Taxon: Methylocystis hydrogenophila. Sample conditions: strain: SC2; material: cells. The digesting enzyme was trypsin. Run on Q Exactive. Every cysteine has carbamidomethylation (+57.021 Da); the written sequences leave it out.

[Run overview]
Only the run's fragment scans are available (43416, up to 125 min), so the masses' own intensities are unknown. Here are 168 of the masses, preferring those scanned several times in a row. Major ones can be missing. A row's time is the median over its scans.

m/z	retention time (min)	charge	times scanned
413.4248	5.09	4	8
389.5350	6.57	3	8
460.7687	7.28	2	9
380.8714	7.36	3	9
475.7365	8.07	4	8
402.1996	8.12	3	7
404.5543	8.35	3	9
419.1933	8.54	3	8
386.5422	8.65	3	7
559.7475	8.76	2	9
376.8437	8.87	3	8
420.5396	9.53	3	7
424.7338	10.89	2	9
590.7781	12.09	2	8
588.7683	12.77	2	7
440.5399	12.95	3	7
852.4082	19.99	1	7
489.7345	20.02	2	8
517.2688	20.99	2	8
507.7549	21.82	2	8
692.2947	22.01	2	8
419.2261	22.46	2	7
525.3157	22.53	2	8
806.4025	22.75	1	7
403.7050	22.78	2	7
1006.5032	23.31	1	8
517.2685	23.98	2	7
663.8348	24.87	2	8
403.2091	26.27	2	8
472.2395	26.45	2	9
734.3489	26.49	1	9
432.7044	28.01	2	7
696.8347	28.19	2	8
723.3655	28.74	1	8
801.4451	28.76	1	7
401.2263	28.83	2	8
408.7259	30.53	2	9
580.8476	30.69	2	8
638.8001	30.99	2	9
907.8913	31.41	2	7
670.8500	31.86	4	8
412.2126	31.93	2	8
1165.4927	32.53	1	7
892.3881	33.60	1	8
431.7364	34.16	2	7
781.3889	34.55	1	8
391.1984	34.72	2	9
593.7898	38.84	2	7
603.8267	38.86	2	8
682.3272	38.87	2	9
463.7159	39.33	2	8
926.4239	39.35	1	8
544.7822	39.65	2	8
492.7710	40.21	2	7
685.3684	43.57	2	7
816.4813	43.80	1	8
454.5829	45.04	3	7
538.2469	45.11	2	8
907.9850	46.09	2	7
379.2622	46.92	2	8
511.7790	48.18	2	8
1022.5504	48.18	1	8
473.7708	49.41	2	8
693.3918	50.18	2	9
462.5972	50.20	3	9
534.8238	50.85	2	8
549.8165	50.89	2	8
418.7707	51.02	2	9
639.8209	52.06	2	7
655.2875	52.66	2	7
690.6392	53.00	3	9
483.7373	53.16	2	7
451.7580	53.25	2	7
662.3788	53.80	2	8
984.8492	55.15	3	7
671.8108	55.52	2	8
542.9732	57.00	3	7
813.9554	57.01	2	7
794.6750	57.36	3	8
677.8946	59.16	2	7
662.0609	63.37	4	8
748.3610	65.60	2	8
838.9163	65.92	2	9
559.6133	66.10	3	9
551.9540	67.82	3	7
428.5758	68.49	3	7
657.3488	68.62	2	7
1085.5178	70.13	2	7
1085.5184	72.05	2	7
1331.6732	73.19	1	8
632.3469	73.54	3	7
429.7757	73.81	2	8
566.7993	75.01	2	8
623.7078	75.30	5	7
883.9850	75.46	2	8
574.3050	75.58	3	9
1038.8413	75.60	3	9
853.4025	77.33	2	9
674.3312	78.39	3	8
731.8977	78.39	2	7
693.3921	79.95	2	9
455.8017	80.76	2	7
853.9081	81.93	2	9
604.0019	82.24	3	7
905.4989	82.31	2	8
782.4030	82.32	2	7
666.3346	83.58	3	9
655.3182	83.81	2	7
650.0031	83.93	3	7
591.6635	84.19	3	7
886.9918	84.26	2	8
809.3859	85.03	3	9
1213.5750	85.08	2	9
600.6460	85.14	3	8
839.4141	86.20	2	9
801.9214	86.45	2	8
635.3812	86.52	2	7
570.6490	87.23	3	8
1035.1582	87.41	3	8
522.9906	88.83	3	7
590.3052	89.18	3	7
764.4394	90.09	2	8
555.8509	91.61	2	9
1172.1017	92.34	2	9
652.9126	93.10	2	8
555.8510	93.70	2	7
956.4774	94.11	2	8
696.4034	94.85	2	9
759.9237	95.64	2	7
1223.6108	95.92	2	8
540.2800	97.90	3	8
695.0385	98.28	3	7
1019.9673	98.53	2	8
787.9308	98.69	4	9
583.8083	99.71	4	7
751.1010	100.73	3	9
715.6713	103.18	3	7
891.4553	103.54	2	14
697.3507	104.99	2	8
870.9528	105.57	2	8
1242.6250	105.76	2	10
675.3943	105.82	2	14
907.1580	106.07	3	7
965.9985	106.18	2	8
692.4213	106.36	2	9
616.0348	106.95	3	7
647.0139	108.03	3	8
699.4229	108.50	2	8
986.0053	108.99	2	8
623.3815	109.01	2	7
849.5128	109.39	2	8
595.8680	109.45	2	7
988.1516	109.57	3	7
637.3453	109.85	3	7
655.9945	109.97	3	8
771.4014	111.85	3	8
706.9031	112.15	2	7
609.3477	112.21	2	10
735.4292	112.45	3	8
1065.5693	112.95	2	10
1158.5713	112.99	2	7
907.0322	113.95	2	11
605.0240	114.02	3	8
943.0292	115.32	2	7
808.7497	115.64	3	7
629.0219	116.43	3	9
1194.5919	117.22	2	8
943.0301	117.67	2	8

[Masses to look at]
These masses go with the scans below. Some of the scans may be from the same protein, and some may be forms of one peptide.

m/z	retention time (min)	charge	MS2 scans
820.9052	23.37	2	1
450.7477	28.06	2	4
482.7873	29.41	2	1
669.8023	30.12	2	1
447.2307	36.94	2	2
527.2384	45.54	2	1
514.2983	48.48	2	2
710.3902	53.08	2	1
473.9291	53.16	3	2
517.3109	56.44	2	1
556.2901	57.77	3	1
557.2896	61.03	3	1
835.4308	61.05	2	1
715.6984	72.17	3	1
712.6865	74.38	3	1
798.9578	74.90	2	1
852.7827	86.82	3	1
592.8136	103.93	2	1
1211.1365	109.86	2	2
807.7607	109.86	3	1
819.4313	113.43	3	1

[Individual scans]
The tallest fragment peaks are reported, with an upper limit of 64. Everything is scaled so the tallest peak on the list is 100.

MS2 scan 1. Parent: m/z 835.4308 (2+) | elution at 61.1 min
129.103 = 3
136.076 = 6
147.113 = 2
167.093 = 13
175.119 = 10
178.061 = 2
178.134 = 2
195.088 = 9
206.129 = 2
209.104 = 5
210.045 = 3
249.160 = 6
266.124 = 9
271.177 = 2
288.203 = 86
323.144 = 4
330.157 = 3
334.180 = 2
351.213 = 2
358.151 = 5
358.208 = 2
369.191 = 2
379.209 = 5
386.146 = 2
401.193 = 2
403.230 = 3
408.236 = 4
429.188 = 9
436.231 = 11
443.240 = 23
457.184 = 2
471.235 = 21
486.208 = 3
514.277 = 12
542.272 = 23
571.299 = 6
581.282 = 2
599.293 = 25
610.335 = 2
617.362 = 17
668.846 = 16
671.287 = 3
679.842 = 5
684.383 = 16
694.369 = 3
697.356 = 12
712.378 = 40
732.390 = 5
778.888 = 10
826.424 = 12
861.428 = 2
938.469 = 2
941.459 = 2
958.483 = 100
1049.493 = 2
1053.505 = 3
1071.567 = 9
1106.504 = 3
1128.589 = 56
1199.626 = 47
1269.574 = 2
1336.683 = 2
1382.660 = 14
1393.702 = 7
Call: IYGHAGLPEDTIDIR 0.99
Peak annotations:
| m/z | ion |
|---|---|
| 136.076 | Y immonium |
| 167.093 | internal GH-CO |
| 175.119 | y1+ |
| 195.088 | internal GH |
| 209.104 | internal HA |
| 249.160 | a2+ |
| 266.124 | internal GHA |
| 271.177 | y2-NH3+ |
| 288.203 | y2+ |
| 323.144 | internal GHAG |
| 334.180 | b3+ |
| 358.151 | internal YGH |
| 379.209 | internal HAGL |
| 403.230 | y3+ |
| 429.188 | internal YGHA |
| 443.240 | a4+ |
| 471.235 | b4+ |
| 514.277 | a5+ |
| 542.272 | b5+ |
| 571.299 | a6+ |
| 581.282 | b6-H2O+ |
| 599.293 | b6+ |
| 617.362 | y5+ |
| 668.846 | y12++ |
| 671.287 | internal PEDTID |
| 684.383 | a7+ |
| 694.369 | b7-H2O+ |
| 697.356 | y13++ |
| 712.378 | b7+ |
| 732.390 | y6+ |
| 778.888 | y14++ |
| 826.424 | p-H2O++ |
| 861.428 | y7+ |
| 938.469 | b9+ |
| 941.459 | y8-NH3+ |
| 958.483 | y8+ |
| 1053.505 | b10+ |
| 1071.567 | y9+ |
| 1128.589 | y10+ |
| 1199.626 | y11+ |
| 1336.683 | y12+ |
| 1382.660 | b13+ |
| 1393.702 | y13+ |

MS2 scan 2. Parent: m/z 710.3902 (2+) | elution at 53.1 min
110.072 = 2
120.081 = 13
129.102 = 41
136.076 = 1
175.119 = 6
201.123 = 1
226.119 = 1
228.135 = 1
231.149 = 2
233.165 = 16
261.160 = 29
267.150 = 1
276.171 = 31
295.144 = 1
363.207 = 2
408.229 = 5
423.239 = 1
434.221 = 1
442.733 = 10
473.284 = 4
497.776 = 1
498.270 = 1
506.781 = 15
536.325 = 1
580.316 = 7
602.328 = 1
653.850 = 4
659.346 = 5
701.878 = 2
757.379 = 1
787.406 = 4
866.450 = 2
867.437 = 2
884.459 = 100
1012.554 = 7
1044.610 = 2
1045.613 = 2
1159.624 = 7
Call: LFFKPQGEGGAIR 0.99
Peak annotations:
| m/z | ion |
|---|---|
| 120.081 | F immonium |
| 175.119 | y1+ |
| 226.119 | internal PQ |
| 233.165 | a2+ |
| 261.160 | b2+ |
| 267.150 | internal FF-CO |
| 276.171 | internal FK |
| 295.144 | internal FF |
| 408.229 | b3+ |
| 423.239 | internal FFK |
| 434.221 | y9-NH3++ |
| 442.733 | y9++ |
| 473.284 | y5+ |
| 497.776 | y10-H2O++ |
| 498.270 | y10-NH3++ |
| 506.781 | y10++ |
| 536.325 | b4+ |
| 580.316 | y11++ |
| 602.328 | y6+ |
| 653.850 | y12++ |
| 659.346 | y7+ |
| 701.878 | p-NH3++ |
| 787.406 | y8+ |
| 866.450 | y9-H2O+ |
| 867.437 | y9-NH3+ |
| 884.459 | y9+ |
| 1012.554 | y10+ |
| 1159.624 | y11+ |

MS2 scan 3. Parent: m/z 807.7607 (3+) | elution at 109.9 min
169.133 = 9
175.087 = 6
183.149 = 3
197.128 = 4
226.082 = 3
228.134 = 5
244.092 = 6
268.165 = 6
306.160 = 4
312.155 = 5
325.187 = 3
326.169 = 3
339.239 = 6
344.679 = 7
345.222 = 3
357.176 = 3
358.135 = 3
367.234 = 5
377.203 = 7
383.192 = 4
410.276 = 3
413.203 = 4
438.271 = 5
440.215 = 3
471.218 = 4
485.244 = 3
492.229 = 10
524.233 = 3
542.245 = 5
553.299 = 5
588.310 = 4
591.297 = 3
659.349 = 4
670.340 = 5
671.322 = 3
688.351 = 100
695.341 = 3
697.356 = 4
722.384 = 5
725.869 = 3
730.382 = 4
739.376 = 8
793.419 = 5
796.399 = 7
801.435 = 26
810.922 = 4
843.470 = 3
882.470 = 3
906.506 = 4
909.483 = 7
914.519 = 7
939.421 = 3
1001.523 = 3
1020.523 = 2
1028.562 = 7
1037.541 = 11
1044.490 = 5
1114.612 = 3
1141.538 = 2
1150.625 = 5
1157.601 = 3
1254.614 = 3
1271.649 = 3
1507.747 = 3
Call: LGPVADWGLQLNENLIPVDTEK 0.99
Peak annotations:
| m/z | ion |
|---|---|
| 169.133 | internal PV-CO |
| 197.128 | internal PV |
| 226.082 | internal NE-H2O |
| 228.134 | internal LN |
| 244.092 | internal NE |
| 268.165 | b3+ |
| 312.155 | internal PVD |
| 325.187 | internal GPVA |
| 339.239 | a4+ |
| 344.679 | y6++ |
| 357.176 | internal LNE |
| 358.135 | internal NEN |
| 367.234 | b4+ |
| 377.203 | y3+ |
| 383.192 | internal PVAD |
| 410.276 | a5+ |
| 413.203 | internal PVDT |
| 438.271 | b5+ |
| 471.218 | internal LNEN |
| 492.229 | y4+ |
| 542.245 | internal PVDTE |
| 553.299 | b6+ |
| 591.297 | y5+ |
| 670.340 | y6-H2O+ |
| 671.322 | y6-NH3+ |
| 688.351 | y6+ |
| 739.376 | b7+ |
| 796.399 | b8+ |
| 801.435 | y7+ |
| 909.483 | b9+ |
| 914.519 | y8+ |
| 1020.523 | b10-NH3+ |
| 1028.562 | y9+ |
| 1037.541 | b10+ |
| 1150.625 | b11+ |
| 1157.601 | y10+ |
| 1254.614 | y11-NH3+ |
| 1271.649 | y11+ |
| 1507.747 | b14+ |

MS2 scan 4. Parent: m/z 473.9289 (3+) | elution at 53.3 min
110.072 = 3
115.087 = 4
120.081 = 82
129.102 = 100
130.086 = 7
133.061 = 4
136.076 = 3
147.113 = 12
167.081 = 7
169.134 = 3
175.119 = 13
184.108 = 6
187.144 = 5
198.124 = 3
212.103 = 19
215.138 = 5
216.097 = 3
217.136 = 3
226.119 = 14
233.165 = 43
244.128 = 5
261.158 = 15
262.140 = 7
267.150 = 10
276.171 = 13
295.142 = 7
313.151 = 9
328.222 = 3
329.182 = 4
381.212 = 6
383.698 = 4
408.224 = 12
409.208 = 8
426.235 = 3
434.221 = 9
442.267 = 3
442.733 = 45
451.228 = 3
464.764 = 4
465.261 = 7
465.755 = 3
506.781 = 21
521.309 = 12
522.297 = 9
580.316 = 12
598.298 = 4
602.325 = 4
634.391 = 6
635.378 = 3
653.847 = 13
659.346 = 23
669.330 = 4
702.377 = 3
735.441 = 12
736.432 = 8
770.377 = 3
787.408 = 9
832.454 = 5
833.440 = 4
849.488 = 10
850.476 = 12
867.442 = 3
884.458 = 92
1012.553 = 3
Same neutral mass as scan 2, at another charge and at about the same time. Recurring here: that scan's y7+, y8+, y9+, y9++, y10+, y10++, y11++ and y12++.
Call: LFFKPQGEGGAIR 0.99
Peak annotations:
| m/z | ion |
|---|---|
| 120.081 | F immonium |
| 175.119 | y1+ |
| 198.124 | internal PQ-CO |
| 226.119 | internal PQ |
| 233.165 | a2+ |
| 261.158 | b2+ |
| 267.150 | internal FF-CO |
| 276.171 | internal FK |
| 295.142 | internal FF |
| 408.224 | b3+ |
| 434.221 | y9-NH3++ |
| 442.733 | y9++ |
| 506.781 | y10++ |
| 580.316 | y11++ |
| 602.325 | y6+ |
| 653.847 | y12++ |
| 659.346 | y7+ |
| 770.377 | y8-NH3+ |
| 787.408 | y8+ |
| 884.458 | y9+ |
| 1012.553 | y10+ |

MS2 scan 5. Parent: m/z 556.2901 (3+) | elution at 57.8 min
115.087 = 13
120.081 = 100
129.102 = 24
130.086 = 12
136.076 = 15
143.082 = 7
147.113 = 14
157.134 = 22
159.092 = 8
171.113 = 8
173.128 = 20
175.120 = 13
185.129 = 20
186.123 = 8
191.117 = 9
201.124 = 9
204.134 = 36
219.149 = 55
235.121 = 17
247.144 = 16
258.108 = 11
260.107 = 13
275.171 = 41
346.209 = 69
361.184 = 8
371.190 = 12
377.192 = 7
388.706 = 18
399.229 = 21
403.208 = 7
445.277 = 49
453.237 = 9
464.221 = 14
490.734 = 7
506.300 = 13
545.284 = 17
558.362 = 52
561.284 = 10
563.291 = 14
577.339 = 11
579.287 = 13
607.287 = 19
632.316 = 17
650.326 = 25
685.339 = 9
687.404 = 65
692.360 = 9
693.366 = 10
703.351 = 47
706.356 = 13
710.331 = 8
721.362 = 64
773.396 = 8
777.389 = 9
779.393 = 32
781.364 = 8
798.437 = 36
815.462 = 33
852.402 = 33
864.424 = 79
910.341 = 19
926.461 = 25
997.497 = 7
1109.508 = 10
Call: AAPHSVSAMQELVAAGK 0.99
Peak annotations:
| m/z | ion |
|---|---|
| 115.087 | a2+ |
| 129.102 | y1-H2O+ |
| 130.086 | y1-NH3+ |
| 143.082 | b2+ |
| 147.113 | y1+ |
| 171.113 | internal VA |
| 186.123 | y2-H2O+ |
| 204.134 | y2+ |
| 235.121 | internal PH |
| 258.108 | internal QE |
| 260.107 | internal MQ |
| 275.171 | y3+ |
| 346.209 | y4+ |
| 361.184 | b8++ |
| 371.190 | internal QEL |
| 377.192 | b4+ |
| 399.229 | y8-H2O++ |
| 445.277 | y5+ |
| 464.221 | b5+ |
| 490.734 | b10++ |
| 545.284 | b6-H2O+ |
| 558.362 | y6+ |
| 563.291 | b6+ |
| 579.287 | internal PHSVSA |
| 632.316 | b7-H2O+ |
| 650.326 | b7+ |
| 687.404 | y7+ |
| 693.366 | a8+ |
| 703.351 | b8-H2O+ |
| 721.362 | b8+ |
| 798.437 | y8-NH3+ |
| 815.462 | y8+ |
| 852.402 | b9+ |
| 1109.508 | b11+ |
Further peaks fit a co-eluting peptide: LAFSDAPVYK (2+), giving b2+ 185.129, y4+ 506.300, y6+ 692.360, y7+ 779.393, y8+ 926.461, y9+ 997.497

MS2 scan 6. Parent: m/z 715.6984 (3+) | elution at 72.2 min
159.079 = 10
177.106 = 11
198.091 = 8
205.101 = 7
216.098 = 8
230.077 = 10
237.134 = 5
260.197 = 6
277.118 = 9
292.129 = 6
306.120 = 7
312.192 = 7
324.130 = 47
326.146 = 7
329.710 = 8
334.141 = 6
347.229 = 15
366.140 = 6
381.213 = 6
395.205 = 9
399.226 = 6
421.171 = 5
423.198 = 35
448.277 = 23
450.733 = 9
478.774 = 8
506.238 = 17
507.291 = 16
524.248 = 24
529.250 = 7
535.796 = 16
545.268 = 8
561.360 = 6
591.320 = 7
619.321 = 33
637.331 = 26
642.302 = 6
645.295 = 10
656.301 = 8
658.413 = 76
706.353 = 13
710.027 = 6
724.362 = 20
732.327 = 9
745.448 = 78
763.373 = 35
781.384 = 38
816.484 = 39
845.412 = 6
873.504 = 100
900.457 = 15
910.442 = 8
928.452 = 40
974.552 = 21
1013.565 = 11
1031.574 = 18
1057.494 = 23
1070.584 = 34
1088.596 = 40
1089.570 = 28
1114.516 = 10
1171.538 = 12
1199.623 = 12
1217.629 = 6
Call: ADHVTISGFEGGTGASPLTSIK 0.99
Peak annotations:
| m/z | ion |
|---|---|
| 216.098 | internal GGT |
| 237.134 | internal HV |
| 260.197 | y2+ |
| 277.118 | internal FE |
| 292.129 | internal SGF |
| 306.120 | b3-H2O+ |
| 312.192 | internal PLT |
| 324.130 | b3+ |
| 329.710 | y6++ |
| 334.141 | internal GFE |
| 347.229 | y3+ |
| 395.205 | a4+ |
| 399.226 | internal SPLT |
| 421.171 | internal SGFE |
| 423.198 | b4+ |
| 448.277 | y4+ |
| 478.774 | y10-H2O++ |
| 506.238 | b5-H2O+ |
| 524.248 | b5+ |
| 529.250 | b10++ |
| 535.796 | y12-H2O++ |
| 561.360 | y5+ |
| 619.321 | b6-H2O+ |
| 637.331 | b6+ |
| 656.301 | b14-H2O++ |
| 658.413 | y6+ |
| 706.353 | b7-H2O+ |
| 710.027 | p-NH3+++ |
| 724.362 | b7+ |
| 745.448 | y7+ |
| 763.373 | b8-H2O+ |
| 781.384 | b8+ |
| 816.484 | y8+ |
| 873.504 | y9+ |
| 900.457 | a9+ |
| 910.442 | b9-H2O+ |
| 928.452 | b9+ |
| 974.552 | y10+ |
| 1013.565 | y11-H2O+ |
| 1031.574 | y11+ |
| 1057.494 | b10+ |
| 1070.584 | y12-H2O+ |
| 1088.596 | y12+ |
| 1114.516 | b11+ |
| 1171.538 | b12+ |
| 1199.623 | y13-H2O+ |
| 1217.629 | y13+ |

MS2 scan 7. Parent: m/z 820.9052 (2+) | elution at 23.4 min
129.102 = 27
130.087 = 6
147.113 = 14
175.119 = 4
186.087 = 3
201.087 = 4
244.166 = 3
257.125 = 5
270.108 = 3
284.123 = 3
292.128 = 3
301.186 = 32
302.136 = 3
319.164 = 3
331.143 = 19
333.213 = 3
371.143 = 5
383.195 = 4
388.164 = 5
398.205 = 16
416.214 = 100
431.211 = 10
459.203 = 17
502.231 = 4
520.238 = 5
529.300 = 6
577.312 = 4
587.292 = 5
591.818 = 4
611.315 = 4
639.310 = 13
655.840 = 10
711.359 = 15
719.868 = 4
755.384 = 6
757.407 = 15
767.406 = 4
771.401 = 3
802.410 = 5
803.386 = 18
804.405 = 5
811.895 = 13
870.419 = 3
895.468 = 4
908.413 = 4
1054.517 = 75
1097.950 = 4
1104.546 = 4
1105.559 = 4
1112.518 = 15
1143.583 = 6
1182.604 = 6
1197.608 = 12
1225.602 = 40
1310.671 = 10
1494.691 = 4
Call: MAQGAKPGEGGQLPGDK 0.99
Peak annotations:
| m/z | ion |
|---|---|
| 129.102 | y1-H2O+ |
| 130.087 | y1-NH3+ |
| 147.113 | y1+ |
| 186.087 | internal QG |
| 257.125 | internal AQG |
| 270.108 | internal PGD |
| 284.123 | internal PGE |
| 302.136 | y3-NH3+ |
| 319.164 | y3+ |
| 331.143 | b3+ |
| 371.143 | b4-NH3+ |
| 383.195 | internal LPGD |
| 388.164 | b4+ |
| 398.205 | y4-H2O+ |
| 416.214 | y4+ |
| 459.203 | b5+ |
| 529.300 | y5+ |
| 587.292 | b6+ |
| 591.818 | y12++ |
| 655.840 | y14++ |
| 711.359 | y15-NH3++ |
| 719.868 | y15++ |
| 755.384 | y16++ |
| 771.401 | y8+ |
| 811.895 | p-H2O++ |
| 870.419 | b9+ |
| 1054.517 | y11+ |
| 1112.518 | b12+ |
| 1182.604 | y12+ |
| 1197.608 | a13+ |
| 1225.602 | b13+ |
| 1310.671 | y14+ |
| 1494.691 | b16+ |

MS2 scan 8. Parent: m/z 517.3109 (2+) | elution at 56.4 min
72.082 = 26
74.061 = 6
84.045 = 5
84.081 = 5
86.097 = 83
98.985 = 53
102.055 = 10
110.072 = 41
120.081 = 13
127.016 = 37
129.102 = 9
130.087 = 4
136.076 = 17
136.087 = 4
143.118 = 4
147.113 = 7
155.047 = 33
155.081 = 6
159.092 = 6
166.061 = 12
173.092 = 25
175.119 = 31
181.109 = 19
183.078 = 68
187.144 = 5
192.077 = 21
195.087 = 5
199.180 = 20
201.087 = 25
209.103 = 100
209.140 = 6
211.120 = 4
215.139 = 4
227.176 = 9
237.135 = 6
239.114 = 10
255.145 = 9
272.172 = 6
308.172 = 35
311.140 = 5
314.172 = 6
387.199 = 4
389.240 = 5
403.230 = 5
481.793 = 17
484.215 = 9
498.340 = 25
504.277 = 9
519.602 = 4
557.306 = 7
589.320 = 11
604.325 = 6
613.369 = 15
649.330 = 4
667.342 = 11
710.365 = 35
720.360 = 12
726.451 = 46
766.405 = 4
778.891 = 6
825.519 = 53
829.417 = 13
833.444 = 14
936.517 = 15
Call: AHVIDILPR 0.99
Peak annotations:
| m/z | ion |
|---|---|
| 72.082 | V immonium |
| 86.097 | L/I immonium |
| 110.072 | H immonium |
| 175.119 | y1+ |
| 181.109 | a2+ |
| 199.180 | internal IL-CO |
| 209.103 | b2+ |
| 209.140 | internal HV-CO |
| 227.176 | internal IL |
| 237.135 | internal HV |
| 255.145 | y2-NH3+ |
| 272.172 | y2+ |
| 308.172 | b3+ |
| 481.793 | y8++ |
| 498.340 | y4+ |
| 613.369 | y5+ |
| 726.451 | y6+ |
| 825.519 | y7+ |
Further peaks fit a co-eluting peptide: AELMAELEK (2+), giving y1+ 147.113, b2+ 201.087, b3+ 314.172, y3+ 389.240, y5+ 589.320, y6+ 720.360, y7+ 833.444

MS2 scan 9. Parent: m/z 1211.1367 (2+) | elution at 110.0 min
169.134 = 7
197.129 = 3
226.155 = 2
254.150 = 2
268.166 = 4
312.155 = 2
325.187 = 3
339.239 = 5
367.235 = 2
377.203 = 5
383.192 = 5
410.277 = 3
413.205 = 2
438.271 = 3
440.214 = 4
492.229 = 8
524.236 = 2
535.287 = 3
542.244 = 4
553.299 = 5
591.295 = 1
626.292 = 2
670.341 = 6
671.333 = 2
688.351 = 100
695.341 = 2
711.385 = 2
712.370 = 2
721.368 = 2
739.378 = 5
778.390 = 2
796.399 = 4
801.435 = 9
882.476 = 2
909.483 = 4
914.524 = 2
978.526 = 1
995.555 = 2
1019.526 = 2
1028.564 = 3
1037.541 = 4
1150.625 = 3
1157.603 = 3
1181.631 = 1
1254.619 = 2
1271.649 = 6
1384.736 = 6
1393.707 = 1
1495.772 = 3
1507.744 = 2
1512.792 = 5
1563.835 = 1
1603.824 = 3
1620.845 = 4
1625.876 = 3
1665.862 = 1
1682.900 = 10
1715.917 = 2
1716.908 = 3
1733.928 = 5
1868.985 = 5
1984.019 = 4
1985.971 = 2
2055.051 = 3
Same neutral mass as scan 3, in a different charge state and at about the same time. The peaks in common include that scan's y4+, y5+, y6+, y7+, y8+, y9+, y10+ and y11+.
Call: LGPVADWGLQLNENLIPVDTEK 0.99
Peak annotations:
| m/z | ion |
|---|---|
| 169.134 | internal PV-CO |
| 197.129 | internal PV |
| 254.150 | internal GPV |
| 268.166 | b3+ |
| 312.155 | internal PVD |
| 325.187 | internal GPVA |
| 339.239 | a4+ |
| 367.235 | b4+ |
| 377.203 | y3+ |
| 383.192 | internal PVAD |
| 410.277 | a5+ |
| 413.205 | internal PVDT |
| 438.271 | b5+ |
| 492.229 | y4+ |
| 535.287 | b6-H2O+ |
| 542.244 | internal PVDTE |
| 553.299 | b6+ |
| 591.295 | y5+ |
| 626.292 | internal PVADWG |
| 670.341 | y6-H2O+ |
| 671.333 | y6-NH3+ |
| 688.351 | y6+ |
| 711.385 | a7+ |
| 721.368 | b7-H2O+ |
| 739.378 | b7+ |
| 778.390 | b8-H2O+ |
| 796.399 | b8+ |
| 801.435 | y7+ |
| 909.483 | b9+ |
| 914.524 | y8+ |
| 1019.526 | b10-H2O+ |
| 1028.564 | y9+ |
| 1037.541 | b10+ |
| 1150.625 | b11+ |
| 1157.603 | y10+ |
| 1254.619 | y11-NH3+ |
| 1271.649 | y11+ |
| 1384.736 | y12+ |
| 1393.707 | b13+ |
| 1495.772 | y13-NH3+ |
| 1507.744 | b14+ |
| 1512.792 | y13+ |
| 1603.824 | b15-NH3+ |
| 1620.845 | b15+ |
| 1625.876 | y14+ |
| 1665.862 | y15-NH3+ |
| 1682.900 | y15+ |
| 1715.917 | b16-H2O+ |
| 1716.908 | b16-NH3+ |
| 1733.928 | b16+ |
| 1868.985 | y16+ |
| 1984.019 | y17+ |
| 2055.051 | y18+ |

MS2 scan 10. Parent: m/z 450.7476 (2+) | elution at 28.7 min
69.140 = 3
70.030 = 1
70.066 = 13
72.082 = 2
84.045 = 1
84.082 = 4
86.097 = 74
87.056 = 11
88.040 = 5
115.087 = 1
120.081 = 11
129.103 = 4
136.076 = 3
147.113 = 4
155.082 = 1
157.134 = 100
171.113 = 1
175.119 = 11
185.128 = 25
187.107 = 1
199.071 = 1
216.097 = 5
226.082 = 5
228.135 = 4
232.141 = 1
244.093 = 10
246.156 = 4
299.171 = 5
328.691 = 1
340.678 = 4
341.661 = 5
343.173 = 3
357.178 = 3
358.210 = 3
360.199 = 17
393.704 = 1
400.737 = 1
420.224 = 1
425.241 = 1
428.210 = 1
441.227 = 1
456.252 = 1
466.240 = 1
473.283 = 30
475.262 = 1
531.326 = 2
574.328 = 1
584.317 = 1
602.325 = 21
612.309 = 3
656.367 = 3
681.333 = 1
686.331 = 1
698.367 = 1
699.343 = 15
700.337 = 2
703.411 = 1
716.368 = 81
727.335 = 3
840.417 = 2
Call: ALNELNAR 0.99
Peak annotations:
| m/z | ion |
|---|---|
| 84.045 | E-H2O immonium |
| 86.097 | L/I immonium |
| 87.056 | N immonium |
| 157.134 | a2+ |
| 175.119 | y1+ |
| 185.128 | b2+ |
| 216.097 | internal NE-CO |
| 226.082 | internal NE-H2O |
| 228.135 | internal LN |
| 244.093 | internal NE |
| 246.156 | y2+ |
| 299.171 | b3+ |
| 343.173 | y3-NH3+ |
| 357.178 | internal LNE |
| 360.199 | y3+ |
| 428.210 | b4+ |
| 456.252 | y4-NH3+ |
| 473.283 | y4+ |
| 584.317 | y5-H2O+ |
| 602.325 | y5+ |
| 699.343 | y6-NH3+ |
| 716.368 | y6+ |

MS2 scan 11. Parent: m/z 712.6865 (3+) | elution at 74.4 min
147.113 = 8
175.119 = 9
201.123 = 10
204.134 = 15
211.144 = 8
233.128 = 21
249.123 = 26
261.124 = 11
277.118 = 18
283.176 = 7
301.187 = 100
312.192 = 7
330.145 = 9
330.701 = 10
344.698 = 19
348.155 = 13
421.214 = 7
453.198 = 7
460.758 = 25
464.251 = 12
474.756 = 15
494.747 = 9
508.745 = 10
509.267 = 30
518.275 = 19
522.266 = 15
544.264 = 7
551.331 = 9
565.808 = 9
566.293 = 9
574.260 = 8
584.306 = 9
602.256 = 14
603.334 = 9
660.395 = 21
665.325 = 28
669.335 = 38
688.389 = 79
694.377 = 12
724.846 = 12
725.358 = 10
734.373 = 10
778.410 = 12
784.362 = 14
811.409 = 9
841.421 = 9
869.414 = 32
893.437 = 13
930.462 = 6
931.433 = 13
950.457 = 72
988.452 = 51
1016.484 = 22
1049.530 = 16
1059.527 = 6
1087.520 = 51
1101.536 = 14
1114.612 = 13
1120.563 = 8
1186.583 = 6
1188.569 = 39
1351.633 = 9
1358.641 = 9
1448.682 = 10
Call: FETSHPGIFAVGDINSYPGK 0.99
Peak annotations:
| m/z | ion |
|---|---|
| 147.113 | y1+ |
| 204.134 | y2+ |
| 233.128 | internal YP-CO |
| 249.123 | a2+ |
| 261.124 | internal YP |
| 277.118 | b2+ |
| 283.176 | y3-H2O+ |
| 301.187 | y3+ |
| 330.145 | internal SYP-H2O |
| 348.155 | internal SYP |
| 464.251 | y4+ |
| 508.745 | b9++ |
| 544.264 | b10++ |
| 574.260 | a5+ |
| 602.256 | b5+ |
| 665.325 | y6+ |
| 778.410 | y7+ |
| 841.421 | a8+ |
| 869.414 | b8+ |
| 893.437 | y8+ |
| 930.462 | y18++ |
| 950.457 | y9+ |
| 1016.484 | b9+ |
| 1049.530 | y10+ |
| 1059.527 | a10+ |
| 1087.520 | b10+ |
| 1120.563 | y11+ |
| 1186.583 | b11+ |
| 1358.641 | b13+ |

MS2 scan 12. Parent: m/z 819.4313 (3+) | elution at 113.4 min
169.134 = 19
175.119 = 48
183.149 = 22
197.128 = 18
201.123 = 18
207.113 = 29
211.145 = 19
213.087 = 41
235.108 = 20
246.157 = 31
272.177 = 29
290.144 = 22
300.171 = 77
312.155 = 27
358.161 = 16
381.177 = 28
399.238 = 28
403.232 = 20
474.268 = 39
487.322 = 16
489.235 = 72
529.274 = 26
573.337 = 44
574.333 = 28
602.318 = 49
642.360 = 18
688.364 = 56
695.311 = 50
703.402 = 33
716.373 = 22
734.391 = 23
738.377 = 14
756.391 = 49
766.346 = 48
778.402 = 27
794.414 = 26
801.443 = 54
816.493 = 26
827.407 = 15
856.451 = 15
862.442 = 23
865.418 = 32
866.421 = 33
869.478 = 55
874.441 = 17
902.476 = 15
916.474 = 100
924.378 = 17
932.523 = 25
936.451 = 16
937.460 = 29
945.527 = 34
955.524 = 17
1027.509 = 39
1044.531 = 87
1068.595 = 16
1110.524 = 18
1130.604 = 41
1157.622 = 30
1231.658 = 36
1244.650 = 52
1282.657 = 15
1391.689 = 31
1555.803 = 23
Call: PIYDIPGLPVCTGQELTDNLLK 0.99
Peak annotations:
| m/z | ion |
|---|---|
| 183.149 | a2+ |
| 211.145 | b2+ |
| 487.322 | y4+ |
| 489.235 | b4+ |
| 602.318 | b5+ |
| 703.402 | y6+ |
| 738.377 | b7-H2O+ |
| 756.391 | b7+ |
| 794.414 | y14++ |
| 816.493 | y7+ |
| 869.478 | b8+ |
| 945.527 | y8+ |
| 1130.604 | y10+ |
| 1231.658 | y11+ |
| 1391.689 | y12+ |

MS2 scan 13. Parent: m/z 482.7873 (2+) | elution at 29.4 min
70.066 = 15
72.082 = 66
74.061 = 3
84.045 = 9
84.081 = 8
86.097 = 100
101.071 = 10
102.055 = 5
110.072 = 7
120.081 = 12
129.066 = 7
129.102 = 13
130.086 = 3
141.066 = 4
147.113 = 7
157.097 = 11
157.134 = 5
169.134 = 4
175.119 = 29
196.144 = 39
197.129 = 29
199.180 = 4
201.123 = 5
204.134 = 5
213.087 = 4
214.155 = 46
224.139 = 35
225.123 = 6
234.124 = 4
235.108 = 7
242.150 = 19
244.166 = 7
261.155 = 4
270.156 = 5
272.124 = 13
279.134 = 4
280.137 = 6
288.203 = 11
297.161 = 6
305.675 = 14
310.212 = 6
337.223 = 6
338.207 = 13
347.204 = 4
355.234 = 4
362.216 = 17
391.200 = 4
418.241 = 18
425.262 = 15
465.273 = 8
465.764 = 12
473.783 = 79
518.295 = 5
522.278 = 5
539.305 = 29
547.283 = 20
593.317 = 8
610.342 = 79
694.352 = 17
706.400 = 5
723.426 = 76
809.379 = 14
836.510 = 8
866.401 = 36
Call: QLIANHLR 0.99
Peak annotations:
| m/z | ion |
|---|---|
| 84.045 | Q-NH3 immonium |
| 86.097 | L/I immonium |
| 101.071 | a1+ |
| 110.072 | H immonium |
| 175.119 | y1+ |
| 214.155 | a2+ |
| 224.139 | b2-H2O+ |
| 225.123 | b2-NH3+ |
| 242.150 | b2+ |
| 270.156 | y4++ |
| 288.203 | y2+ |
| 297.161 | y5-NH3++ |
| 305.675 | y5++ |
| 337.223 | b3-H2O+ |
| 338.207 | b3-NH3+ |
| 355.234 | b3+ |
| 362.216 | y6++ |
| 425.262 | y3+ |
| 473.783 | p-H2O++ |
| 522.278 | y4-NH3+ |
| 539.305 | y4+ |
| 593.317 | y5-NH3+ |
| 610.342 | y5+ |
| 706.400 | y6-NH3+ |
| 723.426 | y6+ |
| 836.510 | y7+ |
Further peaks fit a co-eluting peptide: VGDFEATAR (2+), giving b2+ 157.097, b3+ 272.124, y3+ 347.204, y4+ 418.241, y5+ 547.283, y6+ 694.352, y7+ 809.379, y8+ 866.401

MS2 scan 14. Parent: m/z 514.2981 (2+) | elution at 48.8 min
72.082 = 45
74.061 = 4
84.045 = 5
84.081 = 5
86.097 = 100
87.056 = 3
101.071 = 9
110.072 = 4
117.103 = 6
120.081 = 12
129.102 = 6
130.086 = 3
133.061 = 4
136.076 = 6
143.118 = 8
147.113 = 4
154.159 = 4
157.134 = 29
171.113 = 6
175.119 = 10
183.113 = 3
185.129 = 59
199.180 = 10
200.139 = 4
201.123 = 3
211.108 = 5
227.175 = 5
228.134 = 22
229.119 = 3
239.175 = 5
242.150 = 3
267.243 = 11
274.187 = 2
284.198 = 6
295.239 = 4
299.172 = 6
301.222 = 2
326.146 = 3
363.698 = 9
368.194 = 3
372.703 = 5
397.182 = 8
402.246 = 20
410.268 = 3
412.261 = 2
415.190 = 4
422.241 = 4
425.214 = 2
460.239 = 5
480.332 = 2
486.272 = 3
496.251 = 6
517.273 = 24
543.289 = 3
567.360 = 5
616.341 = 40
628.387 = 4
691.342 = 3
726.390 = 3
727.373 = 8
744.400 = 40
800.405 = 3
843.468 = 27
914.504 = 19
Call: IAVQVDGGLR 0.99
Peak annotations:
| m/z | ion |
|---|---|
| 72.082 | V immonium |
| 84.045 | Q-NH3 immonium |
| 86.097 | L/I immonium |
| 101.071 | Q immonium |
| 143.118 | internal AV-CO |
| 157.134 | a2+ |
| 171.113 | internal AV |
| 175.119 | y1+ |
| 185.129 | b2+ |
| 200.139 | internal VQ-CO |
| 228.134 | internal VQ |
| 284.198 | b3+ |
| 299.172 | internal AVQ |
| 363.698 | y7-H2O++ |
| 372.703 | y7++ |
| 402.246 | y4+ |
| 422.241 | y8++ |
| 517.273 | y5+ |
| 616.341 | y6+ |
| 726.390 | y7-H2O+ |
| 727.373 | y7-NH3+ |
| 744.400 | y7+ |
| 843.468 | y8+ |
| 914.504 | y9+ |

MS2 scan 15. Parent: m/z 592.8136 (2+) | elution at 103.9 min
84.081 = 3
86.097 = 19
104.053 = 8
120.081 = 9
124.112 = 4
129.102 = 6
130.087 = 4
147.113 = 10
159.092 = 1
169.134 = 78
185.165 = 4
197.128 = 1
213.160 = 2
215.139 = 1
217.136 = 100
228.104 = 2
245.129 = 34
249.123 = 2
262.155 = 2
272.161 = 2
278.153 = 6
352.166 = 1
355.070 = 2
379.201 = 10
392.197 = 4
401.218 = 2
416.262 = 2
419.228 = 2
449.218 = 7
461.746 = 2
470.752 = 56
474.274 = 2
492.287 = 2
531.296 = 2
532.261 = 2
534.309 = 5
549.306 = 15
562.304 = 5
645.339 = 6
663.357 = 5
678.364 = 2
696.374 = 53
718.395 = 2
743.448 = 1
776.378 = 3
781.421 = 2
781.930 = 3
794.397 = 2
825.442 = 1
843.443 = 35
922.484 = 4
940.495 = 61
Call: LMPFFGLTMK 0.99
Peak annotations:
| m/z | ion |
|---|---|
| 84.081 | K-NH3 immonium |
| 86.097 | L/I immonium |
| 104.053 | M immonium |
| 120.081 | F immonium |
| 129.102 | y1-H2O+ |
| 130.087 | y1-NH3+ |
| 147.113 | y1+ |
| 197.128 | internal LT-H2O |
| 215.139 | internal LT |
| 217.136 | a2+ |
| 245.129 | b2+ |
| 272.161 | internal GLT |
| 278.153 | y2+ |
| 352.166 | internal FFG |
| 379.201 | y3+ |
| 392.197 | internal PFF |
| 419.228 | internal FGLT |
| 449.218 | internal PFFG |
| 461.746 | y8-H2O++ |
| 470.752 | y8++ |
| 474.274 | y4-H2O+ |
| 492.287 | y4+ |
| 531.296 | y5-H2O+ |
| 549.306 | y5+ |
| 562.304 | internal PFFGL |
| 678.364 | y6-H2O+ |
| 696.374 | y6+ |
| 843.443 | y7+ |
| 922.484 | y8-H2O+ |
| 940.495 | y8+ |

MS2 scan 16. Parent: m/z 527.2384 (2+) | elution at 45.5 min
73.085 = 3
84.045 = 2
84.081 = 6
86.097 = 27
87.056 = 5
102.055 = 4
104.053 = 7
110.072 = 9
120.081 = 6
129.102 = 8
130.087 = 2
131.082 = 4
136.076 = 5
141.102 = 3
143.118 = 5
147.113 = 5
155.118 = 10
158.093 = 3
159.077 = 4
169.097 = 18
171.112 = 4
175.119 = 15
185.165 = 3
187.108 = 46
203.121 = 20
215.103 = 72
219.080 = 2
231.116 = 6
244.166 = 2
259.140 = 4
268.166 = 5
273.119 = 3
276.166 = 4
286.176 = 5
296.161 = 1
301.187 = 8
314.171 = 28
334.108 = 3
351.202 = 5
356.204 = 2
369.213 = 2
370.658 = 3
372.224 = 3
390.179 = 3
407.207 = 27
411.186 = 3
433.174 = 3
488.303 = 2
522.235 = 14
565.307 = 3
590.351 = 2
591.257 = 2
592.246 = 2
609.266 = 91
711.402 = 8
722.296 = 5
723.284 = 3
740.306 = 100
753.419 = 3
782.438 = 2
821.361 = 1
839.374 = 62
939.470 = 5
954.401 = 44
Call: VDVMSDMTR 0.99
Peak annotations:
| m/z | ion |
|---|---|
| 104.053 | M immonium |
| 158.093 | y1-NH3+ |
| 175.119 | y1+ |
| 187.108 | a2+ |
| 203.121 | internal VM-CO |
| 215.103 | b2+ |
| 219.080 | internal MS |
| 231.116 | internal VM |
| 259.140 | y2-NH3+ |
| 276.166 | y2+ |
| 286.176 | a3+ |
| 296.161 | b3-H2O+ |
| 314.171 | b3+ |
| 334.108 | internal MSD |
| 370.658 | y6++ |
| 390.179 | y3-NH3+ |
| 407.207 | y3+ |
| 411.186 | y7-H2O++ |
| 433.174 | internal DVMS |
| 522.235 | y4+ |
| 591.257 | y5-H2O+ |
| 609.266 | y5+ |
| 722.296 | y6-H2O+ |
| 723.284 | y6-NH3+ |
| 740.306 | y6+ |
| 821.361 | y7-H2O+ |
| 839.374 | y7+ |
| 954.401 | y8+ |

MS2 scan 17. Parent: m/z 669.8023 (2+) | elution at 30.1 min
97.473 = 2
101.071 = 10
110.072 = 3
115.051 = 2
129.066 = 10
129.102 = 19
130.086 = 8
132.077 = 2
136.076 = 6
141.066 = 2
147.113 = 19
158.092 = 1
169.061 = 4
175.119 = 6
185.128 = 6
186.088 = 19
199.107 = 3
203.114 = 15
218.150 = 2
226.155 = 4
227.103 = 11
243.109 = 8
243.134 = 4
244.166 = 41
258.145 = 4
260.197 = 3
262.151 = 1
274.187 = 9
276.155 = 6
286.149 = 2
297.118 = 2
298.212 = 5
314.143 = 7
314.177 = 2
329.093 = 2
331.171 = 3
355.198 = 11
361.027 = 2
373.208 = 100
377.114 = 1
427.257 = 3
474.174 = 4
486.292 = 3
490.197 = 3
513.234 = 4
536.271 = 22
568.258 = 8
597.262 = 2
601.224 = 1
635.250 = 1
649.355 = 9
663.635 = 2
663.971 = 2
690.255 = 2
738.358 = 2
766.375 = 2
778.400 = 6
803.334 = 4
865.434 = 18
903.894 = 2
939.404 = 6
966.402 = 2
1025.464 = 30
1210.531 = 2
Call: AGGQCSELYPEK 0.99
Peak annotations:
| m/z | ion |
|---|---|
| 101.071 | a2+ |
| 115.051 | internal GG |
| 129.066 | b2+ |
| 129.102 | y1-H2O+ |
| 130.086 | y1-NH3+ |
| 136.076 | Y immonium |
| 147.113 | y1+ |
| 158.092 | a3+ |
| 186.088 | b3+ |
| 199.107 | internal PE-CO |
| 227.103 | internal PE |
| 243.109 | internal GGQ |
| 243.134 | internal EL |
| 258.145 | y2-H2O+ |
| 276.155 | y2+ |
| 286.149 | a4+ |
| 297.118 | b4-NH3+ |
| 314.143 | b4+ |
| 355.198 | y3-H2O+ |
| 373.208 | y3+ |
| 377.114 | internal CSE |
| 474.174 | b5+ |
| 490.197 | internal CSEL |
| 513.234 | y8++ |
| 536.271 | y4+ |
| 568.258 | y9-H2O++ |
| 597.262 | y10-NH3++ |
| 649.355 | y5+ |
| 690.255 | b7+ |
| 778.400 | y6+ |
| 803.334 | b8+ |
| 865.434 | y7+ |
| 966.402 | b9+ |
| 1025.464 | y8+ |
| 1210.531 | y10+ |

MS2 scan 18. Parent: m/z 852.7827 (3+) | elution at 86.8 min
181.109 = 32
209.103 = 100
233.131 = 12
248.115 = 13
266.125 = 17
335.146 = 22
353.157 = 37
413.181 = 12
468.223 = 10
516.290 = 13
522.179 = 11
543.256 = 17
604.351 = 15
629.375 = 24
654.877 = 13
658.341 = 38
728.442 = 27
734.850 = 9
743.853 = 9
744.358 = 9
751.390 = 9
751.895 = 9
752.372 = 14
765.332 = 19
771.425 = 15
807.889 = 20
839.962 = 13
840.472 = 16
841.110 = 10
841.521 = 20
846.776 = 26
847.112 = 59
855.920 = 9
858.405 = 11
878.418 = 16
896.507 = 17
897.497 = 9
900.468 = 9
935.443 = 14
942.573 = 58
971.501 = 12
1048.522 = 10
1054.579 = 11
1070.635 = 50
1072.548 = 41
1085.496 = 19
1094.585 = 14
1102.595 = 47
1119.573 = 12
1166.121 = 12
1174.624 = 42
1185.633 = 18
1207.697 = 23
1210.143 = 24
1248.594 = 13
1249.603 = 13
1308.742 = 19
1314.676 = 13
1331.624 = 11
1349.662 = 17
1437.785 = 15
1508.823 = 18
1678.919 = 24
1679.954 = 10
Call: HAGSPWEIGLAETHQTLVLNNLR 0.99
Peak annotations:
| m/z | ion |
|---|---|
| 181.109 | a2+ |
| 209.103 | b2+ |
| 248.115 | b3-H2O+ |
| 266.125 | b3+ |
| 335.146 | b4-H2O+ |
| 353.157 | b4+ |
| 413.181 | internal PWE |
| 468.223 | b9++ |
| 516.290 | y4+ |
| 604.351 | y10++ |
| 629.375 | y5+ |
| 654.877 | y11++ |
| 728.442 | y6+ |
| 734.850 | b14-H2O++ |
| 743.853 | b14++ |
| 744.358 | b14++ M+1 |
| 765.332 | b7+ |
| 807.889 | b15++ |
| 839.962 | y15++ |
| 841.521 | y7+ |
| 846.776 | p-H2O+++ |
| 847.112 | p-NH3+++ |
| 858.405 | b16++ |
| 878.418 | b8+ |
| 896.507 | y16++ |
| 935.443 | b9+ |
| 942.573 | y8+ |
| 1048.522 | b10+ |
| 1070.635 | y9+ |
| 1102.595 | y19++ |
| 1119.573 | b11+ |
| 1166.121 | y21-NH3++ |
| 1174.624 | y21++ |
| 1207.697 | y10+ |
| 1210.143 | y22++ |
| 1248.594 | b12+ |
| 1249.603 | b12+ M+1 |
| 1308.742 | y11+ |
| 1349.662 | b13+ |
| 1437.785 | y12+ |
| 1508.823 | y13+ |
| 1678.919 | y15+ |

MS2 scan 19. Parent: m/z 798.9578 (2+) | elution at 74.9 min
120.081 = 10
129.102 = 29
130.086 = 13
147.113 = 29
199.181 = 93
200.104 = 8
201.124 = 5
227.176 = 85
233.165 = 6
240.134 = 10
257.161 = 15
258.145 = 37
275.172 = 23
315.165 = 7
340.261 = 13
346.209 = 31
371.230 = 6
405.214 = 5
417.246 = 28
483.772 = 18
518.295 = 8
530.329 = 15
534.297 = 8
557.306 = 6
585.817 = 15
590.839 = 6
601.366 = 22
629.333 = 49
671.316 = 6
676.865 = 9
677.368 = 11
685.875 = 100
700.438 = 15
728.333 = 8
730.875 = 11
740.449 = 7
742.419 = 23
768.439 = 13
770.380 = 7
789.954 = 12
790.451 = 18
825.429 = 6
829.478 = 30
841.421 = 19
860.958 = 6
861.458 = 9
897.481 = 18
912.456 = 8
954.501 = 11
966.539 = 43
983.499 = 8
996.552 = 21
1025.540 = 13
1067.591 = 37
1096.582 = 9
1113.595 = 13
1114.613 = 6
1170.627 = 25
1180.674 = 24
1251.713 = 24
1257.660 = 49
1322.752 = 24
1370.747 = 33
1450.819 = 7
Call: LILSGFHEVALAAQK 0.99
Peak annotations:
| m/z | ion |
|---|---|
| 120.081 | F immonium |
| 129.102 | y1-H2O+ |
| 130.086 | y1-NH3+ |
| 147.113 | y1+ |
| 199.181 | a2+ |
| 200.104 | internal AQ |
| 201.124 | internal LS |
| 227.176 | b2+ |
| 257.161 | y2-H2O+ |
| 258.145 | y2-NH3+ |
| 275.172 | y2+ |
| 340.261 | b3+ |
| 346.209 | y3+ |
| 371.230 | internal ILSG |
| 405.214 | internal LSGF |
| 417.246 | y4+ |
| 483.772 | y9++ |
| 530.329 | y5+ |
| 534.297 | b10++ |
| 557.306 | y10++ |
| 585.817 | y11++ |
| 590.839 | b11++ |
| 601.366 | y6+ |
| 629.333 | y12++ |
| 676.865 | y13-H2O++ |
| 677.368 | y13-NH3++ |
| 685.875 | y13++ |
| 700.438 | y7+ |
| 740.449 | a7+ |
| 742.419 | y14++ |
| 768.439 | b7+ |
| 789.954 | p-H2O++ |
| 790.451 | p-NH3++ |
| 829.478 | y8+ |
| 897.481 | b8+ |
| 966.539 | y9+ |
| 996.552 | b9+ |
| 1067.591 | b10+ |
| 1096.582 | y10-NH3+ |
| 1113.595 | y10+ |
| 1170.627 | y11+ |
| 1180.674 | b11+ |
| 1251.713 | b12+ |
| 1257.660 | y12+ |
| 1322.752 | b13+ |
| 1370.747 | y13+ |
| 1450.819 | b14+ |

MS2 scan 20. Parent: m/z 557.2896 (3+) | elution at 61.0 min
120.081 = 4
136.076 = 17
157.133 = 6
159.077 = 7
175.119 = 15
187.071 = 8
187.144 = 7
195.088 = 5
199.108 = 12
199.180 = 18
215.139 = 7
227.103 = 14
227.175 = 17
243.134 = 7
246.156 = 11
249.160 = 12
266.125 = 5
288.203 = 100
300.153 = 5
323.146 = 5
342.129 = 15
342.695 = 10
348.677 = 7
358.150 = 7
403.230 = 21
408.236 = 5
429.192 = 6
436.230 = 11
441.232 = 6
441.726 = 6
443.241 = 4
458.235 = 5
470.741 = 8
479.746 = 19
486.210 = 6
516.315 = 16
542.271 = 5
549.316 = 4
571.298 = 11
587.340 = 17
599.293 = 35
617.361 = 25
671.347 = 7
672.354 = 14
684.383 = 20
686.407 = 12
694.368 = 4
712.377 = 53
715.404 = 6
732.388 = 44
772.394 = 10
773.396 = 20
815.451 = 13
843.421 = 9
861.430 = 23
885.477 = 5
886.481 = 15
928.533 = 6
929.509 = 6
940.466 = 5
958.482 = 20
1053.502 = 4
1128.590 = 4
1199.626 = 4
Same neutral mass as scan 1, at another charge and at about the same time. The peaks in common include that scan's y2+, y3+, y5+, y6+, y7+, y8+, y10+ and y11+.
Call: IYGHAGLPEDTIDIR 0.99
Peak annotations:
| m/z | ion |
|---|---|
| 136.076 | Y immonium |
| 175.119 | y1+ |
| 187.144 | internal TI-CO |
| 195.088 | internal GH |
| 199.108 | internal PE-CO |
| 215.139 | internal TI |
| 227.103 | internal PE |
| 249.160 | a2+ |
| 266.125 | internal GHA |
| 288.203 | y2+ |
| 300.153 | b6++ |
| 323.146 | internal GHAG |
| 342.129 | internal PED |
| 358.150 | internal YGH |
| 403.230 | y3+ |
| 470.741 | y8-H2O++ |
| 479.746 | y8++ |
| 516.315 | y4+ |
| 542.271 | b5+ |
| 571.298 | a6+ |
| 599.293 | b6+ |
| 617.361 | y5+ |
| 684.383 | a7+ |
| 694.368 | b7-H2O+ |
| 712.377 | b7+ |
| 732.388 | y6+ |
| 843.421 | y7-H2O+ |
| 861.430 | y7+ |
| 940.466 | y8-H2O+ |
| 958.482 | y8+ |
| 1053.502 | b10+ |
| 1128.590 | y10+ |
| 1199.626 | y11+ |

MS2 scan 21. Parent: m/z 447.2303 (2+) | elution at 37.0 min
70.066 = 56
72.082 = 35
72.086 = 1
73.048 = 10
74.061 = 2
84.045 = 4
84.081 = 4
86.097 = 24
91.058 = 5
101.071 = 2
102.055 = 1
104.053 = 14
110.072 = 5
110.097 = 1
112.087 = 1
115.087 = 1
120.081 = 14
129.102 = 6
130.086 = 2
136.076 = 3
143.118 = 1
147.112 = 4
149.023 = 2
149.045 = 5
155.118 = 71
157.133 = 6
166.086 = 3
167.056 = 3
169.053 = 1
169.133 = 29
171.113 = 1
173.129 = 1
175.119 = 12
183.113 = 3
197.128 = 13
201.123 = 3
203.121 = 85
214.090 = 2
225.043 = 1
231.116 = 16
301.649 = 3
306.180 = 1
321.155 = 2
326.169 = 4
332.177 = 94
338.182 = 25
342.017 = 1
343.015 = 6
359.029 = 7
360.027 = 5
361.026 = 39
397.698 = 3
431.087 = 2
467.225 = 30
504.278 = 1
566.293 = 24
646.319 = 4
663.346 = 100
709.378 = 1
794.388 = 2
Call: VMPVEYR 0.99
Peak annotations:
| m/z | ion |
|---|---|
| 70.066 | P immonium |
| 72.082 | V immonium |
| 84.045 | E-H2O immonium |
| 102.055 | E immonium |
| 104.053 | M immonium |
| 112.087 | R-NH3 immonium |
| 136.076 | Y immonium |
| 169.133 | internal PV-CO |
| 175.119 | y1+ |
| 197.128 | internal PV |
| 203.121 | a2+ |
| 231.116 | b2+ |
| 321.155 | y2-NH3+ |
| 326.169 | internal PVE |
| 332.177 | y5++ |
| 338.182 | y2+ |
| 397.698 | y6++ |
| 467.225 | y3+ |
| 566.293 | y4+ |
| 646.319 | y5-NH3+ |
| 663.346 | y5+ |
| 794.388 | y6+ |

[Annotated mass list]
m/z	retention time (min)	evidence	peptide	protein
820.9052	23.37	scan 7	MAQGAKPGEGGQLPGDK	gltB
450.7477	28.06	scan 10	ALNELNAR	gltB
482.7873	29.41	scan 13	QLIANHLR	gltB
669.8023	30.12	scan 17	AGGQCSELYPEK	Ferredoxin--NADP reductase (A0ABX6EJ75)
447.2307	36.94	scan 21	VMPVEYR	gltB
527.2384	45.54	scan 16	VDVMSDMTR	gltB
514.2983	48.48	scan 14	IAVQVDGGLR	gltB
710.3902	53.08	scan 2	LFFKPQGEGGAIR	gltB
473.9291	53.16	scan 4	LFFKPQGEGGAIR	gltB
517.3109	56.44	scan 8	AHVIDILPR	Ferredoxin--NADP reductase (A0ABX6EJ75)
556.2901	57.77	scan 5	AAPHSVSAMQELVAAGK	Ferredoxin--NADP reductase (A0ABX6EJ75)
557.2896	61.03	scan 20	IYGHAGLPEDTIDIR	gltB
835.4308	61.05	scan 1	IYGHAGLPEDTIDIR	gltB
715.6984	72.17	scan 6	ADHVTISGFEGGTGASPLTSIK	gltB
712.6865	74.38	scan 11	FETSHPGIFAVGDINSYPGK	Ferredoxin--NADP reductase (A0ABX6EJ75)
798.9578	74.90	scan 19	LILSGFHEVALAAQK	Ferredoxin--NADP reductase (A0ABX6EJ75)
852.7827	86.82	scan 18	HAGSPWEIGLAETHQTLVLNNLR	gltB
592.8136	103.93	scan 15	LMPFFGLTMK	Ferredoxin--NADP reductase (A0ABX6EJ75)
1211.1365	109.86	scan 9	LGPVADWGLQLNENLIPVDTEK	Ferredoxin--NADP reductase (A0ABX6EJ75)
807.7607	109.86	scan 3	LGPVADWGLQLNENLIPVDTEK	Ferredoxin--NADP reductase (A0ABX6EJ75)
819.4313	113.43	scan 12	PIYDIPGLPVCTGQELTDNLLK	Ferredoxin--NADP reductase (A0ABX6EJ75)

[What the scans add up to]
- Scans 1, 2, 4, 6, 7, 10, 13, 14, 16, 18, 20 and 21: 10 peptides of Glutamate synthase large subunit (gltB, A0ABX6ELV5, Methylocystis rosea). These scans cover residues 982-998, 1068-1112, 1115-1124, 1237-1249, 1304-1318, 1490-1498, 1506-1513, 1537-1543 and 1545-1552 of its 1564 residues.
- Scans 3, 5, 8, 9, 11, 12, 15, 17 and 19: 8 peptides of Ferredoxin--NADP reductase (F7D13_10415, A0ABX6EJ75, Methylocystis rosea). These scans cover residues 36-78, 198-214, 252-303 and 306-320 of its 349 residues.